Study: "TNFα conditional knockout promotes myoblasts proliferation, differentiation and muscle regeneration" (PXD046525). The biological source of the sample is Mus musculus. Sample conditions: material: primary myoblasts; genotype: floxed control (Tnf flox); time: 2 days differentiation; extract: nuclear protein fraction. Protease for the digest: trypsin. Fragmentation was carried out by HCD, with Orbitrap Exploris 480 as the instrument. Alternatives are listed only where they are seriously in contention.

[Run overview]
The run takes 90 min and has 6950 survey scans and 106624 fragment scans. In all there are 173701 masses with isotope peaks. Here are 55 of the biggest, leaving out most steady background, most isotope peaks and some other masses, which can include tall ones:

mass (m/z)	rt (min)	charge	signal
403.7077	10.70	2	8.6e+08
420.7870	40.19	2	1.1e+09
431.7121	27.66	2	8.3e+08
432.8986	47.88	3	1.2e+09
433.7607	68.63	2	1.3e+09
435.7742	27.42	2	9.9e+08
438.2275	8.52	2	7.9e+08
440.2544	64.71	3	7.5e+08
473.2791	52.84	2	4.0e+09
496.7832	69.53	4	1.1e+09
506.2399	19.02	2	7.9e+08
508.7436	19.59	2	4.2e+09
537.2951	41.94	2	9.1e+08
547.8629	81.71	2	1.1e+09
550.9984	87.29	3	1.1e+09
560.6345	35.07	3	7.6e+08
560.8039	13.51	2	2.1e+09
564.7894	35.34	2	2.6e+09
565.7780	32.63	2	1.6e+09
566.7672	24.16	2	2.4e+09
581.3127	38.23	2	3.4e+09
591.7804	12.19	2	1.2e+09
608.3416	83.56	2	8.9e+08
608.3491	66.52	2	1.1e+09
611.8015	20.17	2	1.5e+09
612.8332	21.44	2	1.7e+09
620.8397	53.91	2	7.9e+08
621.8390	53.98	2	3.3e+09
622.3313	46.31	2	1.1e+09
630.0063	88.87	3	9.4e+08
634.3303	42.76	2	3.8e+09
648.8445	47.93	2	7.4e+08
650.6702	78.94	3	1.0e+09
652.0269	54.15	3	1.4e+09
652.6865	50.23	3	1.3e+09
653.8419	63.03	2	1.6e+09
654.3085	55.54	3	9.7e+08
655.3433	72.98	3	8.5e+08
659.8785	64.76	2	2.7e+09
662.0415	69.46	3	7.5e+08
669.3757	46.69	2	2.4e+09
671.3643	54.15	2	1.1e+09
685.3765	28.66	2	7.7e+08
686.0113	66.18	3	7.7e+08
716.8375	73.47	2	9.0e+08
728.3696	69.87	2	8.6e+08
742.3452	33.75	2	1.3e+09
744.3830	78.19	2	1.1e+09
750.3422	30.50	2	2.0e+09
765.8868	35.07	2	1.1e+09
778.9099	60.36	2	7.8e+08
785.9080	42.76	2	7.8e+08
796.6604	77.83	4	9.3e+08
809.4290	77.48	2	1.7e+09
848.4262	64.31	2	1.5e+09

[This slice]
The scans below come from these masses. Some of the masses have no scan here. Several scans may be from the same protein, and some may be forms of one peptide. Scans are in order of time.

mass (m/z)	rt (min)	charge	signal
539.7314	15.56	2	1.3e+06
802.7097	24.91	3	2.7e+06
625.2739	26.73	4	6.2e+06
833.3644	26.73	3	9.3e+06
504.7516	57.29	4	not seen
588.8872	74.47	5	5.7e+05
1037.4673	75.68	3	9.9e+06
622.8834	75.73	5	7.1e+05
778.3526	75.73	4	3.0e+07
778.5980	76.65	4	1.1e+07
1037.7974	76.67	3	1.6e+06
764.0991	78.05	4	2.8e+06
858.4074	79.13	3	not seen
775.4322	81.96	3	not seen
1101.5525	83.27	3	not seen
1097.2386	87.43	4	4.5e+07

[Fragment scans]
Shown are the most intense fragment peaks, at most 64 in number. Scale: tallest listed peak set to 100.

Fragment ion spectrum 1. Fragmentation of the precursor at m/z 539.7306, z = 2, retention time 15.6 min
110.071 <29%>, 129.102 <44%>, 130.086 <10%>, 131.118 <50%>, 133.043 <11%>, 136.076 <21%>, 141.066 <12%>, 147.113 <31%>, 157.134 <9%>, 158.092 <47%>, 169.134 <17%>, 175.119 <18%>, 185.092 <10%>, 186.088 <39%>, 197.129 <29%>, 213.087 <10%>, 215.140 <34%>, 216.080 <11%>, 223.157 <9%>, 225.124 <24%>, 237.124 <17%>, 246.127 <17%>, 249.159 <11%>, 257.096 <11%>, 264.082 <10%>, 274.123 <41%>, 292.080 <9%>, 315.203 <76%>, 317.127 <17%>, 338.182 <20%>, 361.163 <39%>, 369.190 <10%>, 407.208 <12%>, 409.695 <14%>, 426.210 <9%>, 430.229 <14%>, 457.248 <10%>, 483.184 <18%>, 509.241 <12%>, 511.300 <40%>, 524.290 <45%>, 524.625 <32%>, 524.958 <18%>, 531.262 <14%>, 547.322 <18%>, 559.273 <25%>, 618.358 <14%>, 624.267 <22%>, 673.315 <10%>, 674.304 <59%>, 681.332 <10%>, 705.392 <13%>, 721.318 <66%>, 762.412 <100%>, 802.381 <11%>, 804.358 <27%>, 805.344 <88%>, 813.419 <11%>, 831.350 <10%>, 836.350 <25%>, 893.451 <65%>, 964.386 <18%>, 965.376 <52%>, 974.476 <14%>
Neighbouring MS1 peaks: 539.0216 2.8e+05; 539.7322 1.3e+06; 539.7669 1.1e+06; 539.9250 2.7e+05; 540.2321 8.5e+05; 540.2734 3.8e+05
Assignment: IC(+57.02)MN(+0.98)EDPAK (high)
Source protein: Scaffold protein ILK (Ilk, O55222)
Identified fragments: 129.10 y1-H2O+, 130.09 y1-NH3+, 133.04 C(cam) immonium, 147.11 y1+, 246.13 a2+, 274.12 b2+, 315.20 y3+, 430.23 y4+, 483.18 y8++, 559.27 y5+, 674.30 y6+, 805.34 y7+, 965.38 y8+

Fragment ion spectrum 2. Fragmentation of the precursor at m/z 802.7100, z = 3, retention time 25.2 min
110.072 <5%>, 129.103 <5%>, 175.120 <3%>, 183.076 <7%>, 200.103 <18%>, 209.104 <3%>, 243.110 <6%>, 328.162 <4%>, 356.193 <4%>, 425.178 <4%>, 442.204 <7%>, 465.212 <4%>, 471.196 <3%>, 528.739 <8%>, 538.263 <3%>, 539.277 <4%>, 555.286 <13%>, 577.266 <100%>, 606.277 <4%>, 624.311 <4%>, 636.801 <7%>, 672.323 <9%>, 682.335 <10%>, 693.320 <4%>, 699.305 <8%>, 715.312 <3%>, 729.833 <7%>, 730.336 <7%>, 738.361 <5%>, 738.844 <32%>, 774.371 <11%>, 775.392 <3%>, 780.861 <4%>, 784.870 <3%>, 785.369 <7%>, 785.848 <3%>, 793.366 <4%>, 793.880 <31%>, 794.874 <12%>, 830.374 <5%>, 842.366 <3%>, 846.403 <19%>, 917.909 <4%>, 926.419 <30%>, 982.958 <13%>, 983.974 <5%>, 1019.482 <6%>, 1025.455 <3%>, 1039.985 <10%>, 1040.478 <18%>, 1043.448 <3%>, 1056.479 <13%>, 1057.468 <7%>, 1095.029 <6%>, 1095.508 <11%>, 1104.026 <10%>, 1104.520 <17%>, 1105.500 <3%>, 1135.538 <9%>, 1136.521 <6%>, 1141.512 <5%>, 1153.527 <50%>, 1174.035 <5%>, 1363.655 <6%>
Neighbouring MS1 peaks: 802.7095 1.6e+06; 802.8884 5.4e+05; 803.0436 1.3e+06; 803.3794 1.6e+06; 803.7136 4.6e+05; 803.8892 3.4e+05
Assignment: AQQNLC(+57.02)SGPSPLPPEHSGTEGSR (high)
Source protein: Phostensin (Ppp1r18, Q8BQ30)
Identified fragments: 110.07 H immonium, 175.12 y1+, 183.08 b2-NH3+, 200.10 b2+, 243.11 internal QN, 328.16 b3+, 356.19 internal QNL, 425.18 b4-NH3+, 442.20 b4+, 528.74 y10++, 538.26 b5-NH3+, 555.29 b5+, 577.27 y11++, 606.28 y6+, 682.34 y13++, 693.32 y7+, 715.31 b6+, 774.37 y15++, 793.88 y16-H2O++, 830.37 y8+, 846.40 y17++, 917.91 y18-NH3++, 926.42 y18++, 982.96 y19++, 1025.46 b10-H2O+, 1039.99 y20++, 1040.48 y20++ M+1, 1043.45 b10+, 1056.48 y10+, 1095.51 y21-NH3++, 1104.03 y21++, 1104.52 y21++ M+1, 1153.53 y11+, 1363.66 y13+

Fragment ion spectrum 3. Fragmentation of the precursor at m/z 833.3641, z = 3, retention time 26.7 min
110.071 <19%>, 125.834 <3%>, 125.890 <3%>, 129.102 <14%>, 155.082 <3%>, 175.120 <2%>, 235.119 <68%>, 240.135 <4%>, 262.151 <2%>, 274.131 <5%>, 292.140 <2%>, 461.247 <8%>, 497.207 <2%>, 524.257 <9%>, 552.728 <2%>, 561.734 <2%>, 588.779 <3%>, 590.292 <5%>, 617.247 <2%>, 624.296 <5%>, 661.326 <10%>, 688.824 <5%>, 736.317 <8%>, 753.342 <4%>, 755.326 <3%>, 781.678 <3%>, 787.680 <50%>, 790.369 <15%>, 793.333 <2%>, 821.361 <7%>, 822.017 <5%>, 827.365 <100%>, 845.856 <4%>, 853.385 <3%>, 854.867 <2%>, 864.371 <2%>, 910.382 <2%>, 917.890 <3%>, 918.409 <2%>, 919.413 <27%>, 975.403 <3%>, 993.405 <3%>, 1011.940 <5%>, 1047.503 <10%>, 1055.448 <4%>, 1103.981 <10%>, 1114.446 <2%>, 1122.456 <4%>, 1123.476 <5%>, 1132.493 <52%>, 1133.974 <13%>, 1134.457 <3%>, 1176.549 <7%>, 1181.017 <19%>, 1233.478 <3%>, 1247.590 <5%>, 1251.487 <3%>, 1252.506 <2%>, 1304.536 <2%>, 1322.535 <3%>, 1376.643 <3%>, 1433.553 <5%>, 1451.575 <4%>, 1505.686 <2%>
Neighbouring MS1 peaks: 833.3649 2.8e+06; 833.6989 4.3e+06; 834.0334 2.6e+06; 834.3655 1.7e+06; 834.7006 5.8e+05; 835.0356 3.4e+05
Assignment: HPGPSGMEAEEEAEKEEAEAQSR (high)
Source protein: Phostensin (Ppp1r18, Q8BQ30)
Identified fragments: 110.07 H immonium, 155.08 internal PG, 175.12 y1+, 235.12 b2+, 262.15 y2+, 274.13 b3-H2O+, 292.14 b3+, 461.25 y4+, 497.21 b10++, 524.26 y9++, 552.73 b11-H2O++, 561.73 b11++, 588.78 y10++, 590.29 y5+, 617.25 b12-H2O++, 624.30 y11++, 661.33 y6+, 688.82 y12++, 736.32 y20+++, 753.34 y13++, 755.33 y21+++, 787.68 y22+++, 790.37 y7+, 793.33 b8+, 827.37 p-H2O+++, 845.86 b16-H2O++, 853.39 y15++, 854.87 b16++, 864.37 b9+, 910.38 b17-H2O++, 917.89 y16++, 919.41 y8+, 975.40 b10-H2O+, 993.41 b10+, 1011.94 y18++, 1047.50 y9+, 1055.45 y19++, 1103.98 y20++, 1122.46 b11+, 1123.48 y21-H2O++, 1132.49 y21++, 1176.55 y10+, 1181.02 y22++, 1233.48 b12-H2O+, 1247.59 y11+, 1251.49 b12+, 1304.54 b13-H2O+, 1322.54 b13+, 1376.64 y12+, 1433.55 b14-H2O+, 1451.58 b14+, 1505.69 y13+

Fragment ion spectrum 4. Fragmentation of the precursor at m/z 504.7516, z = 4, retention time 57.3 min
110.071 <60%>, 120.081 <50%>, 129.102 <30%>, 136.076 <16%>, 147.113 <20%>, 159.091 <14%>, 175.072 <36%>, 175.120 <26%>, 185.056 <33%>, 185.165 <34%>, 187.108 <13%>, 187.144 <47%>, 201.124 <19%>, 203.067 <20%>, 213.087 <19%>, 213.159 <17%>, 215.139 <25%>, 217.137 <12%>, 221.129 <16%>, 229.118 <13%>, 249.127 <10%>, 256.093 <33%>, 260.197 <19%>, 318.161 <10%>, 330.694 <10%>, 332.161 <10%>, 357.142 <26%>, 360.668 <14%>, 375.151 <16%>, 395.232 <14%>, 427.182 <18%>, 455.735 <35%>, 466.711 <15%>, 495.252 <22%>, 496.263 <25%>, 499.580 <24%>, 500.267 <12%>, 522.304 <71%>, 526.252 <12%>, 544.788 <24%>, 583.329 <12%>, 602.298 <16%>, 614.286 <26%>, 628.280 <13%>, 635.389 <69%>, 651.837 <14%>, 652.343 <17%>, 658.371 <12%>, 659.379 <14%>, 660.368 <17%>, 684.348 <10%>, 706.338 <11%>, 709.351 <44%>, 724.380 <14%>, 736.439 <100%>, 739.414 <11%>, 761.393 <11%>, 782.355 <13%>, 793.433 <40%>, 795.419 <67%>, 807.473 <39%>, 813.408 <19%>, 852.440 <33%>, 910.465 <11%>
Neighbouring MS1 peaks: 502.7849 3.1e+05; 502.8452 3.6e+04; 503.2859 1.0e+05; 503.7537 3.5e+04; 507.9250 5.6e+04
Assignment: no reliable match

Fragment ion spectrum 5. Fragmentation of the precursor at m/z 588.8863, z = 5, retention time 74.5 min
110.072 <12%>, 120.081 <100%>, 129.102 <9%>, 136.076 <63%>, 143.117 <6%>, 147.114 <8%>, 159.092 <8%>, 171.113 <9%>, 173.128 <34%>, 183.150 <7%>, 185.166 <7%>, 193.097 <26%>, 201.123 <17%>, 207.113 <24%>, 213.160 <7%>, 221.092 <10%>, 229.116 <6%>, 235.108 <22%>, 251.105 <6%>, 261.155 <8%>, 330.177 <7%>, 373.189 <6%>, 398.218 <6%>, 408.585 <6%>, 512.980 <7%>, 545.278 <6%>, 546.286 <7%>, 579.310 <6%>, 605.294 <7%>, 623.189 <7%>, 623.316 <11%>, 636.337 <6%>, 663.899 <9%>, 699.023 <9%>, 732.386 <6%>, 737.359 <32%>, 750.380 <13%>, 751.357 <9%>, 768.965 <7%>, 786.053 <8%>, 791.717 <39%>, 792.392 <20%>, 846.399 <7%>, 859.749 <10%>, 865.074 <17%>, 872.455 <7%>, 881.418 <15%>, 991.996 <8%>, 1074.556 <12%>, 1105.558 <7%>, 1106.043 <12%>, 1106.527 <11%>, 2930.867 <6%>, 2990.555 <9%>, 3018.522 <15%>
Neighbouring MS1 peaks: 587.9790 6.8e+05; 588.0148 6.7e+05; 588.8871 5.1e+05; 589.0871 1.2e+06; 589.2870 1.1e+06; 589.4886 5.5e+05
Assignment: FSLGYYDLDLRPC(+57.02)HETTVDIFHNK (fairly high)
Source protein: MIT domain-containing protein 1 (Mitd1, Q8VDV8)
Identified fragments: 110.07 H immonium, 120.08 F immonium, 129.10 y1-H2O+, 136.08 Y immonium, 143.12 internal LG-CO, 147.11 y1+, 171.11 internal LG, 173.13 internal SL-CO, 193.10 internal GY-CO, 201.12 internal SL, 207.11 a2+, 221.09 internal GY, 229.12 internal DL, 235.11 b2+, 261.16 y2+, 330.18 b3-H2O+, 398.22 y3+, 545.28 y4+, 699.02 y17+++, 737.36 y18+++, 791.72 y19+++, 865.07 y21+++, 872.46 y7+, 1074.56 y9+, 1105.56 y18++

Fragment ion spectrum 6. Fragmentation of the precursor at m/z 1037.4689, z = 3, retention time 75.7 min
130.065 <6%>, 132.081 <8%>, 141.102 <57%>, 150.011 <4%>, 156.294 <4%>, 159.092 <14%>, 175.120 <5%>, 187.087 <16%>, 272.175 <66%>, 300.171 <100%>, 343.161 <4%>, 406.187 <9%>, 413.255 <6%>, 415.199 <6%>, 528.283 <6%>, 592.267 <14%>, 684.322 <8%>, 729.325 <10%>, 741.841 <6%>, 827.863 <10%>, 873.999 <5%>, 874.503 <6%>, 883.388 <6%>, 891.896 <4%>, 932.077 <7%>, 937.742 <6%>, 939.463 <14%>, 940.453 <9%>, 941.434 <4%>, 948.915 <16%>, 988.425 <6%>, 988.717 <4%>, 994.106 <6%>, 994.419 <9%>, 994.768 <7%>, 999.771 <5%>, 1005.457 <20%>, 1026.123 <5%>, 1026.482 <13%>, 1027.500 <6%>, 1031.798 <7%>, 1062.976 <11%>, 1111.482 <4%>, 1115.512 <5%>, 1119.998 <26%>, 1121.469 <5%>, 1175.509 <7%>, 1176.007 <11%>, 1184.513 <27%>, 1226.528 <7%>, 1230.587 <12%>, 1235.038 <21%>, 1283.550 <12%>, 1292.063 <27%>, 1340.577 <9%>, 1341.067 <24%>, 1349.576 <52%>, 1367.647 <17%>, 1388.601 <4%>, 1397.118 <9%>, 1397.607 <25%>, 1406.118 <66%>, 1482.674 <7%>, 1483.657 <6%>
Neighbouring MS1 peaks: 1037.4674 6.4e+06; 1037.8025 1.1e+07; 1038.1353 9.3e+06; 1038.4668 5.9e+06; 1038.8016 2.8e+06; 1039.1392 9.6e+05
Assignment: LWLDNTENDLNQGDDHGFSPLHWAC(+57.02)R (high)
Source protein: Scaffold protein ILK (Ilk, O55222)
Identified fragments: 159.09 W immonium, 175.12 y1+, 272.18 a2+, 300.17 b2+, 343.16 internal LDN, 406.19 y3+, 413.26 b3+, 415.20 internal WLD, 528.28 b4+, 592.27 y4+, 684.32 y11++, 729.33 y5+, 741.84 y12++, 827.86 y14++, 883.39 y15-NH3++, 891.90 y15++, 937.74 y24+++, 939.46 y7+, 948.92 y16++, 999.77 y25+++, 1005.46 y17++, 1031.80 p-NH3+++, 1062.98 y18++, 1111.48 y19-NH3++, 1120.00 y19++, 1175.51 y20-H2O++, 1176.01 y20-NH3++, 1184.51 y20++, 1226.53 y21-NH3++, 1230.59 y10+, 1235.04 y21++, 1283.55 y22-NH3++, 1292.06 y22++, 1340.58 y23-H2O++, 1341.07 y23-NH3++, 1349.58 y23++, 1367.65 y11+, 1397.12 y24-H2O++, 1397.61 y24-NH3++, 1406.12 y24++, 1482.67 y12+

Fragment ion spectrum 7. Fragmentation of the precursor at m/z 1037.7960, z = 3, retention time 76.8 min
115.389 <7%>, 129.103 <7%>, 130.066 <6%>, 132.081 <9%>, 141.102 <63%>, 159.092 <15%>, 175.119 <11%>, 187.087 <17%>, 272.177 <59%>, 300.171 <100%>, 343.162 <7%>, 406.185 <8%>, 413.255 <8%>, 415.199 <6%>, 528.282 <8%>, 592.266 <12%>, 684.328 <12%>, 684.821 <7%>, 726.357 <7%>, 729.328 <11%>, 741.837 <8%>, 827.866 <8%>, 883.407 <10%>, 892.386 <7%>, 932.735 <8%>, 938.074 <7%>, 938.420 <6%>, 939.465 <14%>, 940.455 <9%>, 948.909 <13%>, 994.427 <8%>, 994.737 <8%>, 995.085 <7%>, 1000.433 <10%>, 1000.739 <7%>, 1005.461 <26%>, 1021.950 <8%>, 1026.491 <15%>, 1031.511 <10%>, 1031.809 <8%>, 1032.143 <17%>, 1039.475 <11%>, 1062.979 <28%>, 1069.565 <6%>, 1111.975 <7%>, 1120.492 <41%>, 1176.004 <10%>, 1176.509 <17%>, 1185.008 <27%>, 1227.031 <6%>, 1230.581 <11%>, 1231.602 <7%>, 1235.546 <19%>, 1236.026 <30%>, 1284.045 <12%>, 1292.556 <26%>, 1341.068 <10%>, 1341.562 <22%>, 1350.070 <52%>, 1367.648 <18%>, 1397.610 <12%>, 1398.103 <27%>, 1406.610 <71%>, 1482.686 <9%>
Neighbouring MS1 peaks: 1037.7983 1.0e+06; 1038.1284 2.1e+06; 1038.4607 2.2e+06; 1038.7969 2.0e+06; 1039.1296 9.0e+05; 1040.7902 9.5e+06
Relative to scan 6, the neutral mass is about 0.98 Da heavier. The peaks in common include that scan's y11+, y11++, y12+, y12++, y14++, y16++, y17++ and y18++. Moved by the same mass, divided by the ion's charge: that scan's y19++ to 1120.49, y20++ to 1185.01, y21++ to 1235.55, y22++ to 1292.56, y23++ to 1350.07.
Assignment: LWLDNTEN(+0.98)DLNQGDDHGFSPLHWAC(+57.02)R (high)
Source protein: Scaffold protein ILK (Ilk, O55222)
Identified fragments: 159.09 W immonium, 175.12 y1+, 272.18 a2+, 300.17 b2+, 343.16 internal LDN, 406.19 y3+, 413.26 b3+, 415.20 internal WLD, 528.28 b4+, 592.27 y4+, 684.33 y11++, 726.36 b6-NH3+, 729.33 y5+, 741.84 y12++, 827.87 y14++, 938.07 y24+++, 939.47 y7+, 948.91 y16++, 1005.46 y17++, 1026.49 y8+, 1062.98 y18++, 1111.98 y19-NH3++, 1120.49 y19++, 1176.00 y20-H2O++, 1176.51 y20-NH3++, 1185.01 y20++, 1227.03 y21-NH3++, 1230.58 y10+, 1235.55 y21++, 1284.05 y22-NH3++, 1292.56 y22++, 1341.07 y23-H2O++, 1341.56 y23-NH3++, 1350.07 y23++, 1367.65 y11+, 1397.61 y24-H2O++, 1398.10 y24-NH3++, 1406.61 y24++, 1482.69 y12+

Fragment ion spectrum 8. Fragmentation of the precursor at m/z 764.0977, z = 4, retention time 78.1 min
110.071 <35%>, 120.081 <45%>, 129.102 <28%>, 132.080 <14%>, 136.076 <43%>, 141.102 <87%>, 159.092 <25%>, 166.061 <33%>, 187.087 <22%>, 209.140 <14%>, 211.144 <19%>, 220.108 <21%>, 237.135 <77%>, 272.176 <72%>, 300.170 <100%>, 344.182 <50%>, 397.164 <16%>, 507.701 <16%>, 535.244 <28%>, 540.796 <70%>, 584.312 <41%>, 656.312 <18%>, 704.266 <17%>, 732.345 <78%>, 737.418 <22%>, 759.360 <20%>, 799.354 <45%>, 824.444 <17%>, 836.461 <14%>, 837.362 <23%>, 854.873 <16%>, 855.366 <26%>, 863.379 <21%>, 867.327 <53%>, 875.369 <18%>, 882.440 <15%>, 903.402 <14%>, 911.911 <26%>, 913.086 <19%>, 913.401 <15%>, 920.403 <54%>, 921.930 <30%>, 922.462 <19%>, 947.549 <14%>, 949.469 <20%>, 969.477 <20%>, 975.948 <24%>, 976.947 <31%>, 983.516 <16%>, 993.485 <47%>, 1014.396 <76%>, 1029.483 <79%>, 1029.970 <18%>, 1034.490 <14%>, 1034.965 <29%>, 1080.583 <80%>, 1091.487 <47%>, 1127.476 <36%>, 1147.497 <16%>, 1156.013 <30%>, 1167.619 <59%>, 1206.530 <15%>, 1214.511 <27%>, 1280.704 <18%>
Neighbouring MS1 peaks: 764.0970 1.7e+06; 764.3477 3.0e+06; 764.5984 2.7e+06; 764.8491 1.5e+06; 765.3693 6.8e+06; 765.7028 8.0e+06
Against scan 6, this peptide measures about 57.02 Da lighter. The peaks in common include scan 6's b2+. Shifted by that mass, divided by the ion's charge: scan 6's y4+ to 535.24, y7+ to 882.44, y14++ to 799.35, y15++ to 863.38, y16++ to 920.40.
Assignment: LWLDNTENDLNQGDDHGFSPLHWACR (fairly high)
Source protein: Scaffold protein ILK (Ilk, O55222)
Identified fragments: 110.07 H immonium, 120.08 F immonium, 159.09 W immonium, 272.18 a2+, 300.17 b2+, 535.24 y4+, 799.35 y14++, 854.87 y15-NH3++, 863.38 y15++, 882.44 y7+, 920.40 y16++, 969.48 y8+, 976.95 y17++, 1091.49 y19++, 1147.50 y20-NH3++, 1156.01 y20++, 1206.53 y21++

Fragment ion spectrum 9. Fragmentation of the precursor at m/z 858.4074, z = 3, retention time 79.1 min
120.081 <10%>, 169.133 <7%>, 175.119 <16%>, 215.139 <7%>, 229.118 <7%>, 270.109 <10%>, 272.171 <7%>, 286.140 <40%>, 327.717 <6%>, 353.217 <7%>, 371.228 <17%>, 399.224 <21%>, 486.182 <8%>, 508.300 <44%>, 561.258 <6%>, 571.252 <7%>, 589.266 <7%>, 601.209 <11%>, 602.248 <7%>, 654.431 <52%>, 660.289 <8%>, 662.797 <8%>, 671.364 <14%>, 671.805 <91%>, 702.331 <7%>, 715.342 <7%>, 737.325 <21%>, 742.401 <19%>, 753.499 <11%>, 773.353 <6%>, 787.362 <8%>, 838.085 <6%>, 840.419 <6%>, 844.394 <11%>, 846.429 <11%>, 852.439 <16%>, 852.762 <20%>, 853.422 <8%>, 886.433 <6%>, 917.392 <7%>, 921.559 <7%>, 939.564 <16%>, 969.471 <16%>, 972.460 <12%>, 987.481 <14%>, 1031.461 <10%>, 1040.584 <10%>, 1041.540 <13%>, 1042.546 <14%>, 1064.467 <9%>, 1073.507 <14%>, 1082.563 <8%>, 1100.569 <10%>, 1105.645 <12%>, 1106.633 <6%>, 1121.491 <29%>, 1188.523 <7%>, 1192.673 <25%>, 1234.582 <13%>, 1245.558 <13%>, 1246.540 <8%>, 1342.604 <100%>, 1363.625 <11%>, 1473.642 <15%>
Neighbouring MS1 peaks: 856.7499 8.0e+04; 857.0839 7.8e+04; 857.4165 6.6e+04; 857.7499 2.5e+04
Assignment: LDGLLC(+57.02)DVTLMPGDTDDAYPVHR (high)
Source protein: Kelch-like protein 13 (Klhl13, Q80TF4)
Identified fragments: 175.12 y1+, 215.14 internal TL, 229.12 b2+, 270.11 internal PGD, 286.14 b3+, 371.23 a4+, 399.22 b4+, 486.18 internal PGDTD, 508.30 y4+, 601.21 internal PGDTDD, 662.80 y12-H2O++, 671.36 y5+, 671.81 y12++, 737.33 y13++, 742.40 y6+, 787.36 b7+, 844.39 y15++, 886.43 b8+, 969.47 b9-H2O+, 972.46 y8+, 987.48 b9+, 1031.46 y18++, 1073.51 y9+, 1082.56 b10-H2O+, 1100.57 b10+, 1188.52 y10+, 1245.56 y11+, 1342.60 y12+, 1473.64 y13+

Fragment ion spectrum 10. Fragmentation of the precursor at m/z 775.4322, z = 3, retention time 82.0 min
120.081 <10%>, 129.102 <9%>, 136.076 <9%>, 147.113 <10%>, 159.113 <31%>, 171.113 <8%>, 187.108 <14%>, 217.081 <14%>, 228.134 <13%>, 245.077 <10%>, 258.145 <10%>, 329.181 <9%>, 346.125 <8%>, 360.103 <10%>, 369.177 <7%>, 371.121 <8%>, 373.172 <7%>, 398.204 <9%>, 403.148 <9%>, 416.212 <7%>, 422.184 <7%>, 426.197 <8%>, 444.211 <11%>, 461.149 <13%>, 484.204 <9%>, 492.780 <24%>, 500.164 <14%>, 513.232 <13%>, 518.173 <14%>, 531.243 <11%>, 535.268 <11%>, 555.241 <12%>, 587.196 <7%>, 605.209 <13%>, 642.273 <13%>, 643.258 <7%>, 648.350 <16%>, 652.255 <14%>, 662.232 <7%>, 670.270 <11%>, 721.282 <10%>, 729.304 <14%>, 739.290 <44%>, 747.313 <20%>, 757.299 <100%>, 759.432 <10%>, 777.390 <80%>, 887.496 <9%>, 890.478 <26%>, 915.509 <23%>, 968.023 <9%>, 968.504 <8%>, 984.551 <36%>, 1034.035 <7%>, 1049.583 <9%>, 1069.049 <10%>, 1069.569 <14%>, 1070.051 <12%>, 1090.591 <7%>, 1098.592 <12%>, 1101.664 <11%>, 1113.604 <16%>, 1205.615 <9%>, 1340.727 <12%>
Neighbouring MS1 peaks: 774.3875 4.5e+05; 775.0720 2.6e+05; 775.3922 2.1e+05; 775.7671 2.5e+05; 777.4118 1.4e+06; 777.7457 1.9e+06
Assignment: LNYTRPGLPTLNPQLLEAWK (fairly high)
Source protein: Zinc finger protein 512B (Zfp512b, B7ZCR6)
Identified fragments: 129.10 y1-H2O+, 136.08 Y immonium, 147.11 y1+, 228.13 b2+, 492.78 y8++, 648.35 b5+, 759.43 y6+, 887.50 y7+, 915.51 b8+, 984.55 y8+, 1098.59 y9+, 1113.60 b10+, 1340.73 b12+

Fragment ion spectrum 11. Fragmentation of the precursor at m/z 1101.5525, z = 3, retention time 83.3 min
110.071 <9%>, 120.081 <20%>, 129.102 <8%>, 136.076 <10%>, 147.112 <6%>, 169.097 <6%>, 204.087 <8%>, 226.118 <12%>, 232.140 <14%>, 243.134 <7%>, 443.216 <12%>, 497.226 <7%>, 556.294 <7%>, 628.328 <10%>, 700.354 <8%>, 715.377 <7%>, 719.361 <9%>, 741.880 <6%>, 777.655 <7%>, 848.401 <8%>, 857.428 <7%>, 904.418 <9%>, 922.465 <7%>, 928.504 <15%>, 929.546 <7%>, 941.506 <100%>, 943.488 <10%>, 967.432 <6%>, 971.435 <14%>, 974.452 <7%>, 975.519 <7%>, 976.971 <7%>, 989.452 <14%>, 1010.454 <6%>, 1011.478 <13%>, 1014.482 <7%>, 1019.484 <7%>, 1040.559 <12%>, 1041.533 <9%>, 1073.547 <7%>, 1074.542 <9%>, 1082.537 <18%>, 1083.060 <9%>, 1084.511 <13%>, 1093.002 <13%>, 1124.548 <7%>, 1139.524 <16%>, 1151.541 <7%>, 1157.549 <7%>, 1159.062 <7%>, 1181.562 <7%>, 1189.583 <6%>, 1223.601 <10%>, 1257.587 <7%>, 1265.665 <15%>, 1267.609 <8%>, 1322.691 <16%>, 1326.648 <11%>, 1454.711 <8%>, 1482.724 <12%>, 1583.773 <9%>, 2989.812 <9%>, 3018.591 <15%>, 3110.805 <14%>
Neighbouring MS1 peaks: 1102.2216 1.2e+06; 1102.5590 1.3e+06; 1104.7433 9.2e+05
Assignment: LEEALYEYQPLQIETC(+57.02)GPQVPEQELLGR (high)
Source protein: CDK-activating kinase assembly factor MAT1 (Mnat1, P51949)
Identified fragments: 136.08 Y immonium, 226.12 internal QP, 232.14 y2+, 243.13 b2+, 443.22 b4+, 556.29 b5+, 719.36 b6+, 741.88 y13++, 848.40 b7+, 941.51 y8+, 1011.48 b8+, 1040.56 y9+, 1073.55 y19-H2O++, 1082.54 y19++, 1139.52 b9+, 1265.67 y11+, 1322.69 y12+, 1482.72 y13+, 1583.77 y14+

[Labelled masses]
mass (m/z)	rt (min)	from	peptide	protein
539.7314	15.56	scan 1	IC(+57.02)MN(+0.98)EDPAK	Ilk
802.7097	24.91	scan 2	AQQNLC(+57.02)SGPSPLPPEHSGTEGSR	Ppp1r18
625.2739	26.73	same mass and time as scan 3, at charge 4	HPGPSGMEAEEEAEKEEAEAQSR	Ppp1r18
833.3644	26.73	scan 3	HPGPSGMEAEEEAEKEEAEAQSR	Ppp1r18
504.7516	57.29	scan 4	not assigned	-
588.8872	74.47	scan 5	FSLGYYDLDLRPC(+57.02)HETTVDIFHNK	Mitd1
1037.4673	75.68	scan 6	LWLDNTENDLNQGDDHGFSPLHWAC(+57.02)R	Ilk
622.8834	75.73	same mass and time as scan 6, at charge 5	LWLDNTENDLNQGDDHGFSPLHWAC(+57.02)R	Ilk
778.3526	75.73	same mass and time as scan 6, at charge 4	LWLDNTENDLNQGDDHGFSPLHWAC(+57.02)R	Ilk
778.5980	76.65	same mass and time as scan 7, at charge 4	LWLDNTEN(+0.98)DLNQGDDHGFSPLHWAC(+57.02)R	Ilk
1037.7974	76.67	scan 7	LWLDNTEN(+0.98)DLNQGDDHGFSPLHWAC(+57.02)R	Ilk
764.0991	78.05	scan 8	LWLDNTENDLNQGDDHGFSPLHWACR	Ilk
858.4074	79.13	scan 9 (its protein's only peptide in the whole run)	LDGLLC(+57.02)DVTLMPGDTDDAYPVHR	Klhl13 (rests on one peptide)
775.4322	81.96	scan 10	LNYTRPGLPTLNPQLLEAWK	Zfp512b
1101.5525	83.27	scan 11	LEEALYEYQPLQIETC(+57.02)GPQVPEQELLGR	Mnat1
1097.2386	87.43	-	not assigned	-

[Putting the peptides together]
- Scans 1, 6, 7 and 8: 2 peptides of Scaffold protein ILK (Ilk, O55222). These scans cover residues 18-43 and 427-435 of its 452 residues.
- Scans 2 and 3: 2 peptides of Phostensin (Ppp1r18, Q8BQ30). These scans cover residues 346-368 and 372-394 of its 594 residues.